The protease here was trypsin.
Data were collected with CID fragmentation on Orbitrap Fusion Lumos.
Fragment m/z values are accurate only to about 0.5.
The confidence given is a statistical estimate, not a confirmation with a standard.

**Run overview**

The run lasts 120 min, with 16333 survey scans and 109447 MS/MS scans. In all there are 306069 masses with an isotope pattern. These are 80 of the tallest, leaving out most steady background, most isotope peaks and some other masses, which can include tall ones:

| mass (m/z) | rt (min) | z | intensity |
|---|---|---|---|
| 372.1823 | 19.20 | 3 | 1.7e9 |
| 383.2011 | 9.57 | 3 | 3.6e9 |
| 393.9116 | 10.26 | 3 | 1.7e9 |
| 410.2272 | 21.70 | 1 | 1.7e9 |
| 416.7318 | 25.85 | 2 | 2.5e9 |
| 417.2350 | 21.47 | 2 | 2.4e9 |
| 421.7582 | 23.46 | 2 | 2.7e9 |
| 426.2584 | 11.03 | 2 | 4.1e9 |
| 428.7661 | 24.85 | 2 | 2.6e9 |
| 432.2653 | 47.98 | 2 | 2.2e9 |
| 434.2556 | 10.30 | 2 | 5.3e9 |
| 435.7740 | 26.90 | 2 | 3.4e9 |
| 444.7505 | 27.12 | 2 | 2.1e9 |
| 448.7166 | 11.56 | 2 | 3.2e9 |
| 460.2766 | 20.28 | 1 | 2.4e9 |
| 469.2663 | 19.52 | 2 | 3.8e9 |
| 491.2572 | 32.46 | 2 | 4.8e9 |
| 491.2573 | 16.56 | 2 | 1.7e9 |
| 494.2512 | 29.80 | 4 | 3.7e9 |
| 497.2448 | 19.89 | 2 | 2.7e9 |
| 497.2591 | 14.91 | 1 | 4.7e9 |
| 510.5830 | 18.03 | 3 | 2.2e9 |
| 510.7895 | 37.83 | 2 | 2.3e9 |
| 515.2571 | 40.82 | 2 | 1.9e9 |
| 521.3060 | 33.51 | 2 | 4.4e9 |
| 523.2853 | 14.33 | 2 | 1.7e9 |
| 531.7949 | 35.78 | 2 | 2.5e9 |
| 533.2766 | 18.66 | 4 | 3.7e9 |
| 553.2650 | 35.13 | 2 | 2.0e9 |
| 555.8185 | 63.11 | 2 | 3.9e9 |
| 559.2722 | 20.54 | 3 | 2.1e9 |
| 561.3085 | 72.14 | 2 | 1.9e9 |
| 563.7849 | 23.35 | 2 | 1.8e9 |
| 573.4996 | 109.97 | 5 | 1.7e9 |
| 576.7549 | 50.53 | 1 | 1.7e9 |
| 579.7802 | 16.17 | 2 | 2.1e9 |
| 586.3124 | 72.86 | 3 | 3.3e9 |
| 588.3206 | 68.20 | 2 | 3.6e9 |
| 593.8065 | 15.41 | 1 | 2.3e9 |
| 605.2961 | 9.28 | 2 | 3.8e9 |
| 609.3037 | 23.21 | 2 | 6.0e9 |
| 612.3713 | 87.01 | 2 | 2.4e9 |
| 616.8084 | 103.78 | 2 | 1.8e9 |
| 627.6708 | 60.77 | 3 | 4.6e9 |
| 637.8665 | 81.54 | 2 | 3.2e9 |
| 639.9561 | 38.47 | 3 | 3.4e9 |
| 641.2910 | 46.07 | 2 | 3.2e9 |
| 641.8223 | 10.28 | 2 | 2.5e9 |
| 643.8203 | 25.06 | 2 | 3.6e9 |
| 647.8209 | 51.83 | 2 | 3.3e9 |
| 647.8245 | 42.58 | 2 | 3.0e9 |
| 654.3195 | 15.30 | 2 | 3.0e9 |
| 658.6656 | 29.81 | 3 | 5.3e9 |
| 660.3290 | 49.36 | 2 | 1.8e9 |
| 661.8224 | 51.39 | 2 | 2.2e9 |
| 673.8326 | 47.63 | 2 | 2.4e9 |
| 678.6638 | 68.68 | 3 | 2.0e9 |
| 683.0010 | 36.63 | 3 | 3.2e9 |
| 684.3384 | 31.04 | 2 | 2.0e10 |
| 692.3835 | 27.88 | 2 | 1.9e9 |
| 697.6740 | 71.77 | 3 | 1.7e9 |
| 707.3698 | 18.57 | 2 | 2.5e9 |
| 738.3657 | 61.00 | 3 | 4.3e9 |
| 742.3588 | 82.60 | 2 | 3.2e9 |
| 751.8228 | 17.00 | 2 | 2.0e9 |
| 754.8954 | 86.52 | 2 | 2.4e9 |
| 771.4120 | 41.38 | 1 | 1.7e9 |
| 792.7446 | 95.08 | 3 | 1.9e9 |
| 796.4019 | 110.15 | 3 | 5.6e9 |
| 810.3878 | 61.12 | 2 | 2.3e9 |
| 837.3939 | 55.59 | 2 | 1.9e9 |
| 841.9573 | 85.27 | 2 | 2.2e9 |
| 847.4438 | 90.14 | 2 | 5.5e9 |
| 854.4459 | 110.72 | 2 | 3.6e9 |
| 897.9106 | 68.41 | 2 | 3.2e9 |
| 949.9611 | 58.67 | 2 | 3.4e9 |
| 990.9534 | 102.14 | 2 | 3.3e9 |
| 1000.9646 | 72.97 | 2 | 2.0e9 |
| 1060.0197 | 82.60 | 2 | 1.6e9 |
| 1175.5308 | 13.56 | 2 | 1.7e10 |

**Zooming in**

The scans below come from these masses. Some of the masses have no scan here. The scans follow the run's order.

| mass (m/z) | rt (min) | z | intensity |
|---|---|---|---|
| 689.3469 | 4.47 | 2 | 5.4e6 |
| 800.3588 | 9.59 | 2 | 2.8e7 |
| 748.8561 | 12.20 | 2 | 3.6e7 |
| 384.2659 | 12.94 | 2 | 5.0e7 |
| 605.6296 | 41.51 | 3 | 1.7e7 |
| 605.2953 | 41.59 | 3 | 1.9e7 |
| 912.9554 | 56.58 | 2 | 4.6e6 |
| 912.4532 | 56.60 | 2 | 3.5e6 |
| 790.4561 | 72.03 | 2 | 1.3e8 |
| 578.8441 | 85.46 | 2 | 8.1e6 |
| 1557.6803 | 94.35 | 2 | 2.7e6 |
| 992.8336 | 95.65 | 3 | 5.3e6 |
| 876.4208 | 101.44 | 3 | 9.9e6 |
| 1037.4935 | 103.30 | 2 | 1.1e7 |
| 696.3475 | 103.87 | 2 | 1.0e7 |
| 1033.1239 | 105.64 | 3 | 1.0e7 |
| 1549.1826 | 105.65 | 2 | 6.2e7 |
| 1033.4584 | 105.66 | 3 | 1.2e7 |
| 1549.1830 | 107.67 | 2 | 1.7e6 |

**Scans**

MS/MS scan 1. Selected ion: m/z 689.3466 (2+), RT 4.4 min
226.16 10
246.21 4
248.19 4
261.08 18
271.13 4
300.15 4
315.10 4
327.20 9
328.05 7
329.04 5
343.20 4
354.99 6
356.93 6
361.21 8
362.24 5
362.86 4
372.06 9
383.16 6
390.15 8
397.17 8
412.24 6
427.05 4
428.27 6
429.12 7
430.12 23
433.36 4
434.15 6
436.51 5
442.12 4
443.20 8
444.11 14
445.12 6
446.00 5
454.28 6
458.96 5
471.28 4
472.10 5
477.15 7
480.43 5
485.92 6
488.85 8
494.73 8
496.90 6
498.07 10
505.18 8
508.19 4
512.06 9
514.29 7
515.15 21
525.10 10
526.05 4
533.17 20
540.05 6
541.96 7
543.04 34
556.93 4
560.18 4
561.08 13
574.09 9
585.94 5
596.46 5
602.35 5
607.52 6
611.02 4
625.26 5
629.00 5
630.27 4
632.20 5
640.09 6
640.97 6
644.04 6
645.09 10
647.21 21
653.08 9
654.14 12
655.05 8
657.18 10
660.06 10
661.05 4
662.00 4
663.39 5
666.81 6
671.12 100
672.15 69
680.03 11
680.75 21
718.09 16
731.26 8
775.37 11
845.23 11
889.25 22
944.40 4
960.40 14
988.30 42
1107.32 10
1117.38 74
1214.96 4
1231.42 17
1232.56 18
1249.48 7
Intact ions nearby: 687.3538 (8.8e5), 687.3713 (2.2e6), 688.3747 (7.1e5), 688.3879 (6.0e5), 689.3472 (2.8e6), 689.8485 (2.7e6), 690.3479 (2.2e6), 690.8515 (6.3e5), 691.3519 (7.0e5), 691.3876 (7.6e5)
Candidate sequences:
  NRYVNAGNVENK	99%
Annotated peaks: y2 = 261.08, b2 = 271.13, y3-H2O = 372.06, y3 = 390.15, b3 = 434.15, y4-NH3 = 472.10, b9^2+ = 494.73, a4 = 505.18, b4-H2O = 515.15, b4 = 533.17, b5-NH3 = 630.27, y11^2+ = 632.20, b5 = 647.21, y6 = 660.06, y6 iso1 = 661.05, p-H2O^2+ = 680.03, b6 = 718.09, y7 = 731.26, b7 = 775.37, y8 = 845.23, b8 = 889.25, y9 = 944.40, a9 = 960.40, b9 = 988.30, y10 = 1107.32, b10 = 1117.38, b11 = 1231.42

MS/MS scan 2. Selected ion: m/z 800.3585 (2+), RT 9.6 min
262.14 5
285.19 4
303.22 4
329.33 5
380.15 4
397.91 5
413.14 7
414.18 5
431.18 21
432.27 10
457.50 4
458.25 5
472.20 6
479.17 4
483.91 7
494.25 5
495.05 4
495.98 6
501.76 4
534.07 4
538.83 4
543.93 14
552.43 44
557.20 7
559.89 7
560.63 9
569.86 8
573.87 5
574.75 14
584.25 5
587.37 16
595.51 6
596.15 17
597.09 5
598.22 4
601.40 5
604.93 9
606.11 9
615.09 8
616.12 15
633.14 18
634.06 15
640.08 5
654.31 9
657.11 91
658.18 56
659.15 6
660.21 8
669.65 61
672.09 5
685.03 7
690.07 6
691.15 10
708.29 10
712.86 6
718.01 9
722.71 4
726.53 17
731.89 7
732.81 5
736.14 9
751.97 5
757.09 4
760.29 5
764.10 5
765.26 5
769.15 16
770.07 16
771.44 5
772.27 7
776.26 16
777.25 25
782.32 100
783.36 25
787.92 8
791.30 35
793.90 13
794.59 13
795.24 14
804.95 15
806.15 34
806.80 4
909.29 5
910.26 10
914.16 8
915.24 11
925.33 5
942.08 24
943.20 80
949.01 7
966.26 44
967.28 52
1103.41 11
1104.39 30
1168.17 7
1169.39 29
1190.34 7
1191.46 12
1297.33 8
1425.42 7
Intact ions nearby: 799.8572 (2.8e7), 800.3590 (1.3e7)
Candidate sequences:
  FNFSHGDHPEQGAR selected as M+1	98%
Annotated peaks: b2 = 262.14, y3 = 303.22, y4-H2O = 413.14, y4 = 431.18, b4-NH3 = 479.17, b4 = 495.98, y10^2+ = 552.43, b5-H2O = 615.09, b5-NH3 = 616.12, b5 = 633.14, y6 = 657.11, y12^2+ = 669.65, b6-H2O = 672.09, b6 = 690.07, y13^2+ = 726.53, y7-H2O = 776.26, y7-NH3 or a7 = 777.25, b7 = 804.95, y8 = 909.29, b8-NH3 = 925.33, b8 = 942.08, y9 = 966.26, y10 = 1103.41, y11 = 1190.34

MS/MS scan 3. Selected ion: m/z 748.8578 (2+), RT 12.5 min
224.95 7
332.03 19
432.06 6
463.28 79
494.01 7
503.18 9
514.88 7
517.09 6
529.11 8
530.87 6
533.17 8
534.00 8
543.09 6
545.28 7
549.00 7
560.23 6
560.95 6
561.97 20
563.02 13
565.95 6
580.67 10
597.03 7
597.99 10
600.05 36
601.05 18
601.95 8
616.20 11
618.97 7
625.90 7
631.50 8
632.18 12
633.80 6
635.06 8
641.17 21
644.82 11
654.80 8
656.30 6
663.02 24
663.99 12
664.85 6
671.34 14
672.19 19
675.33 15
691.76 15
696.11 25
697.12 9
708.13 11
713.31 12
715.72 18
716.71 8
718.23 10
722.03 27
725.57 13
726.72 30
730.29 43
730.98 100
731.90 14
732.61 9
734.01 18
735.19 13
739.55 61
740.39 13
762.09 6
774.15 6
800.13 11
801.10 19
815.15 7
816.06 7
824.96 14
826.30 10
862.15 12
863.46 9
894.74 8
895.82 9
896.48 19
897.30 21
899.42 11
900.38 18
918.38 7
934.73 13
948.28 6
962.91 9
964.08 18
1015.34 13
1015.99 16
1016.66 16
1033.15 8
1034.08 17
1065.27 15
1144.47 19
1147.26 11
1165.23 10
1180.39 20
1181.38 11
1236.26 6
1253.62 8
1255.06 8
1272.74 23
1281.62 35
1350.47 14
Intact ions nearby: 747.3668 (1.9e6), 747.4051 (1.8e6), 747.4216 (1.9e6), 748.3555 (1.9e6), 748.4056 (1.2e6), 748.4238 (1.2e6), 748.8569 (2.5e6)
Candidate sequences:
  SHQDEVEAPENIK selected as M+1	99%
Annotated peaks: b2 = 224.95, y4 = 503.18, y9^2+ = 514.88, b5 = 597.03, y5 = 600.05, y5 iso1 = 601.05, y6 = 671.34, b6 = 696.11, b6 iso1 = 697.12, p-H2O^2+ = 739.55, y7 = 800.13, y8 = 899.42, b11 = 1236.26

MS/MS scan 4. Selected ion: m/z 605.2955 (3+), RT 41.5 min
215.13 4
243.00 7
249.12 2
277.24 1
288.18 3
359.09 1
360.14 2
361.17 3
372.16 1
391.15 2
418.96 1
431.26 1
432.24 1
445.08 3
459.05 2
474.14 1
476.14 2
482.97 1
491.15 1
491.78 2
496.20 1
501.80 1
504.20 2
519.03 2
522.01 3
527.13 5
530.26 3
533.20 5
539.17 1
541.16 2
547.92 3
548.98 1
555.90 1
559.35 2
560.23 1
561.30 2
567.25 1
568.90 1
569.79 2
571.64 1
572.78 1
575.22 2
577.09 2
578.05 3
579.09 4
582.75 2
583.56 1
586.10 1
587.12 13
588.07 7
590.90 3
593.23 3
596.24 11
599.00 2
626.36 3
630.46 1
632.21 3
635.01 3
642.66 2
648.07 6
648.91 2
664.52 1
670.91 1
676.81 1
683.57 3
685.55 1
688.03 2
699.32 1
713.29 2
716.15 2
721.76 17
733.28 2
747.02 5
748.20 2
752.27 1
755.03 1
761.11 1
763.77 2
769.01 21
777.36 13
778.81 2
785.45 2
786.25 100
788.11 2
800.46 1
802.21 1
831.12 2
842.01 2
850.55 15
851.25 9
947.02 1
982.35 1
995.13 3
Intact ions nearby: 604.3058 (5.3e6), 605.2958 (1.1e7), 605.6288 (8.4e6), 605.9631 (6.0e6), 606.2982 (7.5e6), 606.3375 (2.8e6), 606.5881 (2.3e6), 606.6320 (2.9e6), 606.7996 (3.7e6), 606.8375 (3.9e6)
Candidate sequences:
  IEEFNQAHEGEIELR	99%
Annotated peaks: a2 = 215.13, b2 = 243.00, y2 = 288.18, y8^2+ = 491.78, y4 = 530.26, y12^2+ = 721.76, b13^2+ = 763.77, y13-H2O^2+ = 777.36, y13^2+ = 786.25, y14^2+ = 850.55

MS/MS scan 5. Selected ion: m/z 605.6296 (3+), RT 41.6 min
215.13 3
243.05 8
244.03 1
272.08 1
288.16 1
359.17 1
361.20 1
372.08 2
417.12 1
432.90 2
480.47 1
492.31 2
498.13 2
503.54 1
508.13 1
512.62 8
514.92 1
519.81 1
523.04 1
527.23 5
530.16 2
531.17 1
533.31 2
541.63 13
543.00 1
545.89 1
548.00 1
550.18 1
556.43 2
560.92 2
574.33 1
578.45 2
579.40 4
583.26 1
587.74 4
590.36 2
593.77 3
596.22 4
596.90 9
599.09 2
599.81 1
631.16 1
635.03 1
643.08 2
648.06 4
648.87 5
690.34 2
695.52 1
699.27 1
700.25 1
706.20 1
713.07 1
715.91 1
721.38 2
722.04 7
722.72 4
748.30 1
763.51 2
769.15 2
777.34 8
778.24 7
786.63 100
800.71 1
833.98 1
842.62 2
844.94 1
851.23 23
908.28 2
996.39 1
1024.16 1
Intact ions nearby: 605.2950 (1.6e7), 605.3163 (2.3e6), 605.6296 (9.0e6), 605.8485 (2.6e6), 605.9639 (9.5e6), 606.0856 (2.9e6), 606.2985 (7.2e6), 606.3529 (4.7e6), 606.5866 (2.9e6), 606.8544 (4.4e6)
Candidate sequences:
  IEEFNQAHEGEIELR selected as M+1	99%
Annotated peaks: a2 = 215.13, b2 = 243.05, y9^2+ = 527.23, b9-NH3^2+ = 541.63, b11^2+ = 643.08, b12-H2O^2+ = 690.34, y12^2+ = 722.04, y13-H2O^2+ = 777.34, y13^2+ = 786.63, y14^2+ = 851.23

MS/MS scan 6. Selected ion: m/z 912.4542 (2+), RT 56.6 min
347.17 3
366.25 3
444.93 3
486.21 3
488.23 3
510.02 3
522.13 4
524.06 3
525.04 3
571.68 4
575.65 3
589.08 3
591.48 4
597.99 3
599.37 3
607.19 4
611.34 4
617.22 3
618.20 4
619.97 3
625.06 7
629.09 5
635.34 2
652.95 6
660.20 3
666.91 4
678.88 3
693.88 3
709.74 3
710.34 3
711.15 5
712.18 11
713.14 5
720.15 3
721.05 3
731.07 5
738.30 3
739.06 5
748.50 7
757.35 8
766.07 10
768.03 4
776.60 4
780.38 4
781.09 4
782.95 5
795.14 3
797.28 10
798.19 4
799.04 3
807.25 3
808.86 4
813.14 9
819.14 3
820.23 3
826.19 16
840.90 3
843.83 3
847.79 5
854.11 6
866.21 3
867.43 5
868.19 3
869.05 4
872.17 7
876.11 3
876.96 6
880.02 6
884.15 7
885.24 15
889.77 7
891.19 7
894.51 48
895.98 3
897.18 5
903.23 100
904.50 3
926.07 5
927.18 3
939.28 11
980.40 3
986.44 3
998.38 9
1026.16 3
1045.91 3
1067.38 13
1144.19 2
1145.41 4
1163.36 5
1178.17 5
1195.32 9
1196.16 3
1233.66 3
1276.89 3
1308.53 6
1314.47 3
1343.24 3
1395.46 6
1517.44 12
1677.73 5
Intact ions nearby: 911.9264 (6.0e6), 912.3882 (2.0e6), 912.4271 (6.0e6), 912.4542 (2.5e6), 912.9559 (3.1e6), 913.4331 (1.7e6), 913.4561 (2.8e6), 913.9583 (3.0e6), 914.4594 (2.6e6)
Candidate sequences:
  VLDTSLQQINSDYEAK	99%
Annotated peaks: y3 = 347.17, y4 = 510.02, y5-H2O = 607.19, y5 = 625.06, y6 = 712.18, y6 iso1 = 713.14, b7 = 757.35, y14-H2O^2+ = 797.28, y7 = 826.19, b8 = 885.24, p-H2O^2+ = 903.23, y8 = 939.28, b9-H2O = 980.40, b9 = 998.38, y9 = 1067.38, y10 = 1195.32, y10 iso1 = 1196.16, y11 = 1308.53, b12 = 1314.47, y12 = 1395.46, b15 = 1677.73

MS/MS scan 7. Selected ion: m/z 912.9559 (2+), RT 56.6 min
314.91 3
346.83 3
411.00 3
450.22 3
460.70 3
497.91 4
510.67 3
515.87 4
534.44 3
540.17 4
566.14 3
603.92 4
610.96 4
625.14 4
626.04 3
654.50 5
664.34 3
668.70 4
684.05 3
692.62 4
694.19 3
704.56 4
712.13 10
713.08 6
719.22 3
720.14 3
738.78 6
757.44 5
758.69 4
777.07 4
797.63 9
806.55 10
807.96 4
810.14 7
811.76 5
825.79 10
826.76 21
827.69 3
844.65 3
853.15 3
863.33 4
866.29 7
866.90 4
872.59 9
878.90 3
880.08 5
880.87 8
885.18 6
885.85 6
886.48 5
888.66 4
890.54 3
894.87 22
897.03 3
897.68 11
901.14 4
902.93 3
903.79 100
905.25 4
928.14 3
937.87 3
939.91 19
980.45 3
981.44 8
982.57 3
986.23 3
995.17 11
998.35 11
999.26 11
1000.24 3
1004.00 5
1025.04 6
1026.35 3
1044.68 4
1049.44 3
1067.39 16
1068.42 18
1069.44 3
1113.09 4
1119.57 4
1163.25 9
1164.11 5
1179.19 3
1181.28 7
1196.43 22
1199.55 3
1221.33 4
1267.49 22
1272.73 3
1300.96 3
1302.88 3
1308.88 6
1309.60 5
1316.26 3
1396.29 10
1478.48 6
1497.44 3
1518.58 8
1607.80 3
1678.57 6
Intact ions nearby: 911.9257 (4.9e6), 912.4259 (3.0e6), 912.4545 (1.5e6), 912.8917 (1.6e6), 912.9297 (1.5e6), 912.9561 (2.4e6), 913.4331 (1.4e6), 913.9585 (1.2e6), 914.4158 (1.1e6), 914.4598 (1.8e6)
Candidate sequences:
  VLDTSLQQINSDYEAK selected as M+1	80%
  VLDTSLQ(+0.98)QINSDYEAK	10%
  VLDTSLQQ(+0.98)INSDYEAK	10%
The 1 Da shift has two readings: isotope or deamidation.
Annotated peaks, taking the likeliest candidate: b4-H2O = 411.00, y5 = 625.14, y6-H2O = 694.19, y6 = 712.13, y6 iso1 = 713.08, b7 = 757.44, y14^2+ = 806.55, p-H2O^2+ = 903.79, b9-H2O = 980.45, b9-NH3 = 981.44, b9-NH3 iso1 = 982.57, b9 = 998.35, y9-H2O = 1049.44, y9 = 1067.39, b11 = 1199.55

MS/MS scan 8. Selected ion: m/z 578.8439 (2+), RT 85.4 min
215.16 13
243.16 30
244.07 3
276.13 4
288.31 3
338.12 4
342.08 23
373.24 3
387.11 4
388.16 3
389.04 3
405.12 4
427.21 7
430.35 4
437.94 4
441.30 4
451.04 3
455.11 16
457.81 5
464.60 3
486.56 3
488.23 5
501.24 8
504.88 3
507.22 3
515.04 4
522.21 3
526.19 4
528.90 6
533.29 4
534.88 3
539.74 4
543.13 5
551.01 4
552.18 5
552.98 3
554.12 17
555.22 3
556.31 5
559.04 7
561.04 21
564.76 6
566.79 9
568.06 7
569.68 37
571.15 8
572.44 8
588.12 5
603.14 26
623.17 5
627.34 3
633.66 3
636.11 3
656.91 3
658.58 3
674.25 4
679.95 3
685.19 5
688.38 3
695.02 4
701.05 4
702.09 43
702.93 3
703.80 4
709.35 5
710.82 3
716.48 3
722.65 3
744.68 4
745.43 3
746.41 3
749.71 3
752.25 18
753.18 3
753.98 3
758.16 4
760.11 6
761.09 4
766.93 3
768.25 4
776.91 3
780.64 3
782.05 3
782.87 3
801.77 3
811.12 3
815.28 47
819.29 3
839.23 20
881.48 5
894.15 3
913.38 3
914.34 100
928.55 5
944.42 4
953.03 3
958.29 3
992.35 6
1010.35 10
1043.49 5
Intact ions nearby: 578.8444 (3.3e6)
Candidate sequences:
  IEVLVDVLEK	99%
Annotated peaks: b3 = 342.08, y3 = 389.04, b4 = 455.11, b5 = 554.12, b5 iso1 = 555.22, p-H2O^2+ = 569.68, y5 = 603.14, y6-NH3 = 685.19, y6 = 702.09, y6 iso1 = 702.93, b7 = 768.25, y7 = 815.28, y8 = 914.34, b9-H2O = 992.35, b9 = 1010.35, y9 = 1043.49

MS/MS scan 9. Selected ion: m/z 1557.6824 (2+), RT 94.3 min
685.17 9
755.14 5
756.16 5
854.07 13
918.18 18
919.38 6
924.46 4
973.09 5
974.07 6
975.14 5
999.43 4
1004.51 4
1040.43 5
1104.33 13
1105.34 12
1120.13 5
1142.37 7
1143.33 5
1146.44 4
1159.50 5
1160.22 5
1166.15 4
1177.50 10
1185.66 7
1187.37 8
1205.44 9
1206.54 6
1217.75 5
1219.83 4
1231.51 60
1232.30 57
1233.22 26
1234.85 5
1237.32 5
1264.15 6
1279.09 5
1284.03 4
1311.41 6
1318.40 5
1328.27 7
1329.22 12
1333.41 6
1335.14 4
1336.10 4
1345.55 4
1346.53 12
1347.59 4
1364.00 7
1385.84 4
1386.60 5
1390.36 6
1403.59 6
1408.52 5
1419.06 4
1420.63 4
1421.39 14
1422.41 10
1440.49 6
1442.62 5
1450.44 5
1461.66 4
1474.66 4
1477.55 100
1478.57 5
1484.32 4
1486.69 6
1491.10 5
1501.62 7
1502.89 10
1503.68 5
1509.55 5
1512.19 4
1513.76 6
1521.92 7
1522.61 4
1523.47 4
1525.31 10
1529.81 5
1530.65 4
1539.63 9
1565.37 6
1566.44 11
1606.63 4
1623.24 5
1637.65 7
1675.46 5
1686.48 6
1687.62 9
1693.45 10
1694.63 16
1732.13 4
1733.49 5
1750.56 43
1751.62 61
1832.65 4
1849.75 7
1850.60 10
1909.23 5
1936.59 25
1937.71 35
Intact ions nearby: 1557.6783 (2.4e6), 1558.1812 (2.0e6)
Candidate sequences:
  DVENNIANSGYSVGGAGSSETWYM(+15.99)TAFNR selected as M+1	85%
  DVENNIANSGYSVGGAGSSETWYM(+15.99)TAFN(+0.98)R	15%
The 1 Da shift has two readings: isotope or deamidation.
Annotated peaks, taking the likeliest candidate: b6 = 685.17, y6 = 755.14, y7 = 918.18, y7 iso1 = 919.38, y8 = 1104.33, b11-NH3 = 1160.22, b11 = 1177.50, y9-H2O = 1187.37, y9 = 1205.44, y9 iso1 = 1206.54, b13-H2O = 1345.55, b13-NH3 = 1346.53, b13-NH3 iso1 = 1347.59, b14 = 1420.63, y11 = 1421.39, y11 iso1 = 1422.41, b15 = 1477.55, b15 iso1 = 1478.57, y13 = 1565.37, y15 = 1693.45, y16-NH3 = 1733.49, y16 = 1750.56, a19 = 1751.62, y17-NH3 = 1832.65, y17 = 1849.75, y18 = 1936.59, y18 iso1 = 1937.71

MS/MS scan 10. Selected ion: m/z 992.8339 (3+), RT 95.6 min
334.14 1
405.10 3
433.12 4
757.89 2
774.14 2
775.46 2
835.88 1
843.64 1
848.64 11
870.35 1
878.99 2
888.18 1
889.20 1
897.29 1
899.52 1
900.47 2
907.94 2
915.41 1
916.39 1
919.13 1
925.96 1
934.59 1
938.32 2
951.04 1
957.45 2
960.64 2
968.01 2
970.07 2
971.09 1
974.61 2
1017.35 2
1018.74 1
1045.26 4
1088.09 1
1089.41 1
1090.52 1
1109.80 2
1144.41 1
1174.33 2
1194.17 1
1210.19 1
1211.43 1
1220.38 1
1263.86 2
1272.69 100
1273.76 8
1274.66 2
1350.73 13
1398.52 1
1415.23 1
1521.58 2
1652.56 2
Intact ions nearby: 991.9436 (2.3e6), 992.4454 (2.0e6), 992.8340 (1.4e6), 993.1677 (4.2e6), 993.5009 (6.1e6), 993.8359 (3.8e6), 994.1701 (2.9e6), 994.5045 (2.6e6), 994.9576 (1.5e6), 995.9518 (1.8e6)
Candidate sequences:
  YIGVPVEEIGYNQPAGVRYPTENPWK	90%
Annotated peaks: b4 = 433.12, y6 = 774.14, y22^3+ = 848.64, y15^2+ = 878.99, y20^2+ = 1174.33, y22^2+ = 1272.69, y24^2+ = 1350.73

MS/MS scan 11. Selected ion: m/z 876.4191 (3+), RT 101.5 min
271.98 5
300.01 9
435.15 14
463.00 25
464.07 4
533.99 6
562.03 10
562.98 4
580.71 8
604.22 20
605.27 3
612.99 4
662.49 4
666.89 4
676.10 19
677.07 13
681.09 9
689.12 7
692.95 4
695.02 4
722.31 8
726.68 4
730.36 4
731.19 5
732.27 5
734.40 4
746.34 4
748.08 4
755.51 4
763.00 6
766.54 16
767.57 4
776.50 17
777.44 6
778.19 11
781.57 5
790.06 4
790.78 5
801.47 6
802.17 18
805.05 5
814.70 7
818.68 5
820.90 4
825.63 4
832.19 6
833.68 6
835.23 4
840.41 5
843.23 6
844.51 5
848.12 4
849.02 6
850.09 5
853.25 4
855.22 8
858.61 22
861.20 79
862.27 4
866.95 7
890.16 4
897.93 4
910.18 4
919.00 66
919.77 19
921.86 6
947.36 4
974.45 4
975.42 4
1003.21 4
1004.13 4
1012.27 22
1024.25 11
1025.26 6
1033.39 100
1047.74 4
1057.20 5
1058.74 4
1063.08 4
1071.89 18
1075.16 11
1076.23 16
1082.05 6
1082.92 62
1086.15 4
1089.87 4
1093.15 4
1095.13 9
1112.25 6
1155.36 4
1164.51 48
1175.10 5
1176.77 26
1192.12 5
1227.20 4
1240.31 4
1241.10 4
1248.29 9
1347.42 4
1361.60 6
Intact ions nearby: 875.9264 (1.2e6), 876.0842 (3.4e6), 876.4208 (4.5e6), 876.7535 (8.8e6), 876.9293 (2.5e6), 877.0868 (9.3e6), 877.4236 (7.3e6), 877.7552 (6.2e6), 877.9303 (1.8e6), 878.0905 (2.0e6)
Candidate sequences:
  C(+125.05)AYVC(+125.05)PHASIRPFVLDAEEQK selected as M+1	99%
Annotated peaks: a2 = 271.98, b2 = 300.01, b3 = 463.00, b3 iso1 = 464.07, b4 = 562.03, b4 iso1 = 562.98, y15^3+ = 580.71, y5 = 604.22, y5 iso1 = 605.27, y13^2+ = 766.54, y19^3+ = 776.50, b5 = 790.06, y14^2+ = 802.17, y7 = 832.19, b14^2+ = 897.93, y16^2+ = 919.00, b16^2+ = 1012.27, b7 = 1024.25, b7 iso1 = 1025.26, y17^2+ = 1033.39, y18^2+ = 1082.92, b8 = 1095.13, y19^2+ = 1164.51, b19^2+ = 1176.77

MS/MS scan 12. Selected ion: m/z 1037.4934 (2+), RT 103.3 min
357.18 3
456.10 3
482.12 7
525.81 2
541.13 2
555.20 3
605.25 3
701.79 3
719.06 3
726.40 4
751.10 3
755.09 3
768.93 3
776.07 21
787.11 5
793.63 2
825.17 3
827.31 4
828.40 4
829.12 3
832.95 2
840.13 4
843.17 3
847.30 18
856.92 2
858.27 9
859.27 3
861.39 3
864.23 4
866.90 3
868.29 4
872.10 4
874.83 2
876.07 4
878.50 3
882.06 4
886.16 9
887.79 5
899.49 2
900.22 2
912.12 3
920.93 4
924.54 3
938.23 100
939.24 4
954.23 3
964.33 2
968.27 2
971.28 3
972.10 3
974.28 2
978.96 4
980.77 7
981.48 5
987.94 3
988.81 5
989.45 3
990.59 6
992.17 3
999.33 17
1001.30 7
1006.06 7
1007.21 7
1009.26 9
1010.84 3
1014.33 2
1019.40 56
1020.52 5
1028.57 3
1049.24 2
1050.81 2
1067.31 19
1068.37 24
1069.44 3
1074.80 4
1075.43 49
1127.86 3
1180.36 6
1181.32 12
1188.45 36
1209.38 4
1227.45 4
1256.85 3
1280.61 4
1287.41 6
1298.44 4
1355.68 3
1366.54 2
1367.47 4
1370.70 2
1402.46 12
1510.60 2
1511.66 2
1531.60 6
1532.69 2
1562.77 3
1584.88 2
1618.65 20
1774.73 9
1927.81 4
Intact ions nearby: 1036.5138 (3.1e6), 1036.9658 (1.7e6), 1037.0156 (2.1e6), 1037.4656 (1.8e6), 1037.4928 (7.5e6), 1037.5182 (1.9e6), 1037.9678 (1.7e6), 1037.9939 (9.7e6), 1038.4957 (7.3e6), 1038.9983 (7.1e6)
Candidate sequences:
  IWGVSEDVLC(+125.05)AGNDETLK	99%
Annotated peaks: b3 = 357.18, b4 = 456.10, y5 = 605.25, y7 = 776.07, b7 = 787.11, y8 = 847.30, a8 = 858.27, b8-H2O = 868.29, b8 = 886.16, b9-H2O = 981.48, b9 = 999.33, y9 = 1075.43, y10 = 1188.45, b10-H2O = 1209.38, b10 = 1227.45, b11-H2O = 1280.61, y11 = 1287.41, b11 = 1298.44, b12 = 1355.68, y12 = 1402.46, y13 = 1531.60, y13 iso1 = 1532.69, y14 = 1618.65, y16 = 1774.73, b17 = 1927.81

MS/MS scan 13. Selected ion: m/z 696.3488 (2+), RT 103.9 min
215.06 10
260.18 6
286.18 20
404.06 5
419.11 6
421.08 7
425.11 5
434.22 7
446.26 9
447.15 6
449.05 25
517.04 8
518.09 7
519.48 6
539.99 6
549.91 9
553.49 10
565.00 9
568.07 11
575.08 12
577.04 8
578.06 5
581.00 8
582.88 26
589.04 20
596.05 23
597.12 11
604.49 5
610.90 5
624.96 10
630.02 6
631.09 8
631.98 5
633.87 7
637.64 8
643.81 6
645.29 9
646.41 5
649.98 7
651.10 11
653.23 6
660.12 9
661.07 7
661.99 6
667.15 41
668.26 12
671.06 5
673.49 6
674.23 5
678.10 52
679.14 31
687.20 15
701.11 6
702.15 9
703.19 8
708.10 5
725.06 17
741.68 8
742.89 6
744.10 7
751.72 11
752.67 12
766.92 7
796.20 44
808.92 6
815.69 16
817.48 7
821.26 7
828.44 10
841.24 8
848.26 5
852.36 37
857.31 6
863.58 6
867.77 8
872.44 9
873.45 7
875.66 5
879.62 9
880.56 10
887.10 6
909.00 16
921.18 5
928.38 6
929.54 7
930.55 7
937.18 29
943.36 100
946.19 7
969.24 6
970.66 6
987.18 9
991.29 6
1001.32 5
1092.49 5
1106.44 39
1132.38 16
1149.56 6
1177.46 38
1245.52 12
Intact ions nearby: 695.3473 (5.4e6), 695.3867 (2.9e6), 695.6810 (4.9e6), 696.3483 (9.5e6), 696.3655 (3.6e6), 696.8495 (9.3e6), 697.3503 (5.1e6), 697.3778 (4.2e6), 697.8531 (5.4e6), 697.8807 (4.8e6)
Candidate sequences:
  DVAYFEPFYLK	99%
Annotated peaks: b2 = 215.06, y2 = 260.18, b3 = 286.18, a4 = 421.08, b4 = 449.05, b5 = 596.05, b5 iso1 = 597.12, y5 = 667.15, y5 iso1 = 668.26, p-H2O^2+ = 687.20, b6 = 725.06, y6 = 796.20, y7 = 943.36, b8 = 969.24, y8 = 1106.44, b9 = 1132.38, y9 = 1177.46, b10 = 1245.52

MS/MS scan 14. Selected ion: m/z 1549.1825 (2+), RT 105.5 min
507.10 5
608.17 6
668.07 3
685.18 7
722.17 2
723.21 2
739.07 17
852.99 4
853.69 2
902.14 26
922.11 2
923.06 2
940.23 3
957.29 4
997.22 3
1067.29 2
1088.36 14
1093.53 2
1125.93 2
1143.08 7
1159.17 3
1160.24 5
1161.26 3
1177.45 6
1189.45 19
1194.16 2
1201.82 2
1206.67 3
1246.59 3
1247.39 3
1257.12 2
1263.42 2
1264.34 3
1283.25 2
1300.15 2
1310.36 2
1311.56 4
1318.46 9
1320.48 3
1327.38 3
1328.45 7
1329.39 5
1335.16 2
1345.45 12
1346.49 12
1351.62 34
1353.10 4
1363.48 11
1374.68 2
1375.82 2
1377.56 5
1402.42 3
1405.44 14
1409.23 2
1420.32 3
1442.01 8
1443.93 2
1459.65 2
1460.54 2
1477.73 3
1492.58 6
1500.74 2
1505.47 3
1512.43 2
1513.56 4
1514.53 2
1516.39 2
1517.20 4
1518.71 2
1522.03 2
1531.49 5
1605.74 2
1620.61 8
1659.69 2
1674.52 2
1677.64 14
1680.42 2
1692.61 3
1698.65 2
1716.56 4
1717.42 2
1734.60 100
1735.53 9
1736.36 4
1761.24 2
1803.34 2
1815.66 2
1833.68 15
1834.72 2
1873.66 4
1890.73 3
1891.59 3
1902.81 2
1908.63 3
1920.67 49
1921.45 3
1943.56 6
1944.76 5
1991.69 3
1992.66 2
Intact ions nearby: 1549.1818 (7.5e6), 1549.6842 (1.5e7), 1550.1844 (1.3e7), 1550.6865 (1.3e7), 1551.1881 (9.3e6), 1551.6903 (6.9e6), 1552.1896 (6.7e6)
Candidate sequences:
  DVENNIANSGYSVGGAGSSETWYMTAFNR	99%
Annotated peaks: y4 = 507.10, y5 = 608.17, b6-NH3 = 668.07, b6 = 685.18, b7-NH3 or y6 = 739.07, y7 = 902.14, b9-NH3 = 940.23, b9 = 957.29, b10-NH3 = 997.22, y8 = 1088.36, b11 = 1177.45, y9 = 1189.45, b12 = 1264.34, y10 = 1318.46, y25^2+ = 1320.48, b13-H2O = 1345.45, b13 = 1363.48, y26^2+ = 1377.56, b14-H2O = 1402.42, y11 = 1405.44, y27^2+ = 1442.01, b15-NH3 = 1460.54, y12 = 1492.58, y14 = 1620.61, y15 = 1677.64, b18 = 1692.61, y16-H2O = 1716.56, y16-H2O iso1 = 1717.42, y16 = 1734.60, y16 iso1 = 1735.53, y17-H2O = 1815.66, y17 = 1833.68, y17 iso1 = 1834.72, b20-H2O = 1890.73, b20 = 1908.63, y18 = 1920.67, b21-H2O = 1991.69

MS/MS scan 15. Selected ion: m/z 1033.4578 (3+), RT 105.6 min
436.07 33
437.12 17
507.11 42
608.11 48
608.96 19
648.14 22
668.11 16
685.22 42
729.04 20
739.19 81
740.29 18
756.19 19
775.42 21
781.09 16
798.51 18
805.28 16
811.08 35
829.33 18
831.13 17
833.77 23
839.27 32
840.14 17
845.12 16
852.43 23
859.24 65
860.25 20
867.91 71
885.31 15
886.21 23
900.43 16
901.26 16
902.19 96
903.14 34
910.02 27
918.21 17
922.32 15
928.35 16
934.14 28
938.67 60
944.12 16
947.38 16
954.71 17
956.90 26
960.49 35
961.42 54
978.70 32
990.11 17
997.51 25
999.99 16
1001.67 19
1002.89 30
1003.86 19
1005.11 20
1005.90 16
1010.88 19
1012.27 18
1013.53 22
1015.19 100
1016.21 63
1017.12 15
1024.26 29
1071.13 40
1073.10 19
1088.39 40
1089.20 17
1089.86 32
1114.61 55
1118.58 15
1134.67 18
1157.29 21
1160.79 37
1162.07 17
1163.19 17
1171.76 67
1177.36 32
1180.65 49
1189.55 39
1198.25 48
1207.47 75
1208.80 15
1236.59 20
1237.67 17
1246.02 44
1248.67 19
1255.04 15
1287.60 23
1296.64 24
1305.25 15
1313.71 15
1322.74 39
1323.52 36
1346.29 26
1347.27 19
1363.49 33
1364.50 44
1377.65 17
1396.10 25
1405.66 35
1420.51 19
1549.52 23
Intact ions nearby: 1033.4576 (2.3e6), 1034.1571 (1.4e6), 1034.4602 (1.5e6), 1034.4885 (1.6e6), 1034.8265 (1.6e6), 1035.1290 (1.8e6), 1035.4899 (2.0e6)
Candidate sequences:
  DVENNIANSGYSVGGAGSSETWYMTAFNR selected as M+1	80%
  DVENNIAN(+0.98)SGYSVGGAGSSETWYMTAFNR	15%
The 1 Da shift has two readings: isotope or deamidation.
Annotated peaks, taking the likeliest candidate: y3 = 436.07, y4 = 507.11, y5 = 608.11, y5 iso1 = 608.96, b6-NH3 = 668.11, b6 = 685.22, y6 = 739.19, y6 iso1 = 740.29, b7 = 756.19, y14^2+ = 811.08, y15^2+ = 839.27, y16^2+ = 867.91, y7-NH3 = 885.31, y7 = 902.19, y7 iso1 = 903.14, b20^2+ = 954.71, y18^2+ = 961.42, y20^2+ = 1071.13, y8 = 1088.39, y8 iso1 = 1089.20, y21^2+ = 1114.61, y22^2+ = 1171.76, b11 = 1177.36, y9 = 1189.55, y23^2+ = 1207.47, b24^2+ = 1246.02, b13 = 1363.49, y26^2+ = 1377.65, b27-H2O^2+ = 1396.10, b14 = 1420.51, y13 = 1549.52

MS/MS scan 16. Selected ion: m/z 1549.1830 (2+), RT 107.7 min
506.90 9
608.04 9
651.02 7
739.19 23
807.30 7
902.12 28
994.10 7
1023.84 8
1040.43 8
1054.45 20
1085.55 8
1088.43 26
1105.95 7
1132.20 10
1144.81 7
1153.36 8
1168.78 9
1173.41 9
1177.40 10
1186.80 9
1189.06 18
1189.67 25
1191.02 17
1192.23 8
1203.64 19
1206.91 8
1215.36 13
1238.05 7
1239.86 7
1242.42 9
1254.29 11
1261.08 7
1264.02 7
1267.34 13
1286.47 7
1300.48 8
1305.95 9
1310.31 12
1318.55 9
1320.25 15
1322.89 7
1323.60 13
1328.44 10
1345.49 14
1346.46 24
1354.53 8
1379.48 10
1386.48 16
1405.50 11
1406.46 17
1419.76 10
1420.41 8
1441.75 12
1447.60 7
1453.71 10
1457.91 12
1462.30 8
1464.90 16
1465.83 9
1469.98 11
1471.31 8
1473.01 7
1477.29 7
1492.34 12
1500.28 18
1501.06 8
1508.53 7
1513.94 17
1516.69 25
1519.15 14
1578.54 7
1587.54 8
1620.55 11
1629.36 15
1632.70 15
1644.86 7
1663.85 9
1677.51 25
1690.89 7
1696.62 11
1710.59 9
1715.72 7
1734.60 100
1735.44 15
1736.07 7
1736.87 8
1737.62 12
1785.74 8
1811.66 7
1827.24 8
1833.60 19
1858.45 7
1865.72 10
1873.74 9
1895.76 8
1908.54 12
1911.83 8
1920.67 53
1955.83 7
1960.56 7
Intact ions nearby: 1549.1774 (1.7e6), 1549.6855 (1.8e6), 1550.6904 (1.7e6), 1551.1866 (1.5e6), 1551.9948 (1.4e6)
Same precursor as scan 14, but 2 min later. Recurring here: that scan's y10, y11, y12, y14, y15, y16, y17 and y18.
Candidate sequences:
  DVENNIANSGYSVGGAGSSETWYMTAFNR	99%
Annotated peaks: y4 = 506.90, y5 = 608.04, y6 or b7-NH3 = 739.19, y7 = 902.12, y8 = 1088.43, b11 = 1177.40, y23^2+ = 1206.91, y10-H2O = 1300.48, y10 = 1318.55, b13-H2O = 1345.49, b13-NH3 = 1346.46, y11 = 1405.50, b14 = 1420.41, y12 = 1492.34, b17-H2O = 1587.54, y14 = 1620.55, y15 = 1677.51, y16 = 1734.60, y16 iso1 = 1735.44, y17 = 1833.60, b20 = 1908.54, y18 = 1920.67

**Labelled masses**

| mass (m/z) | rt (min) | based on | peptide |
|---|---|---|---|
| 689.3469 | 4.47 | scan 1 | NRYVNAGNVENK |
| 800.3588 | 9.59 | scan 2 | FNFSHGDHPEQGAR selected as M+1 |
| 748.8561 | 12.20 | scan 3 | SHQDEVEAPENIK selected as M+1 |
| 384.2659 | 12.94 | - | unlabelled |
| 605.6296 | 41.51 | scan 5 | IEEFNQAHEGEIELR selected as M+1 |
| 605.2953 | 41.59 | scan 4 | IEEFNQAHEGEIELR |
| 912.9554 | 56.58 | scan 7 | VLDTSLQQINSDYEAK selected as M+1 (uncertain) |
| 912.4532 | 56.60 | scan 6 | VLDTSLQQINSDYEAK |
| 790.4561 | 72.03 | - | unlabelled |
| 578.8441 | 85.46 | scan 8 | IEVLVDVLEK |
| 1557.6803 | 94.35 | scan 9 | DVENNIANSGYSVGGAGSSETWYM(+15.99)TAFNR selected as M+1 |
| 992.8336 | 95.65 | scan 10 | YIGVPVEEIGYNQPAGVRYPTENPWK |
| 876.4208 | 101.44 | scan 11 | C(+125.05)AYVC(+125.05)PHASIRPFVLDAEEQK selected as M+1 |
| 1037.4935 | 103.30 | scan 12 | IWGVSEDVLC(+125.05)AGNDETLK |
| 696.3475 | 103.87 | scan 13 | DVAYFEPFYLK |
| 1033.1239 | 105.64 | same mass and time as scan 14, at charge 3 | DVENNIANSGYSVGGAGSSETWYMTAFNR |
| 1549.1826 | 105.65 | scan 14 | DVENNIANSGYSVGGAGSSETWYMTAFNR |
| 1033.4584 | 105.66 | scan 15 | DVENNIANSGYSVGGAGSSETWYMTAFNR selected as M+1 (uncertain) |
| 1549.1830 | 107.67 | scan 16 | DVENNIANSGYSVGGAGSSETWYMTAFNR |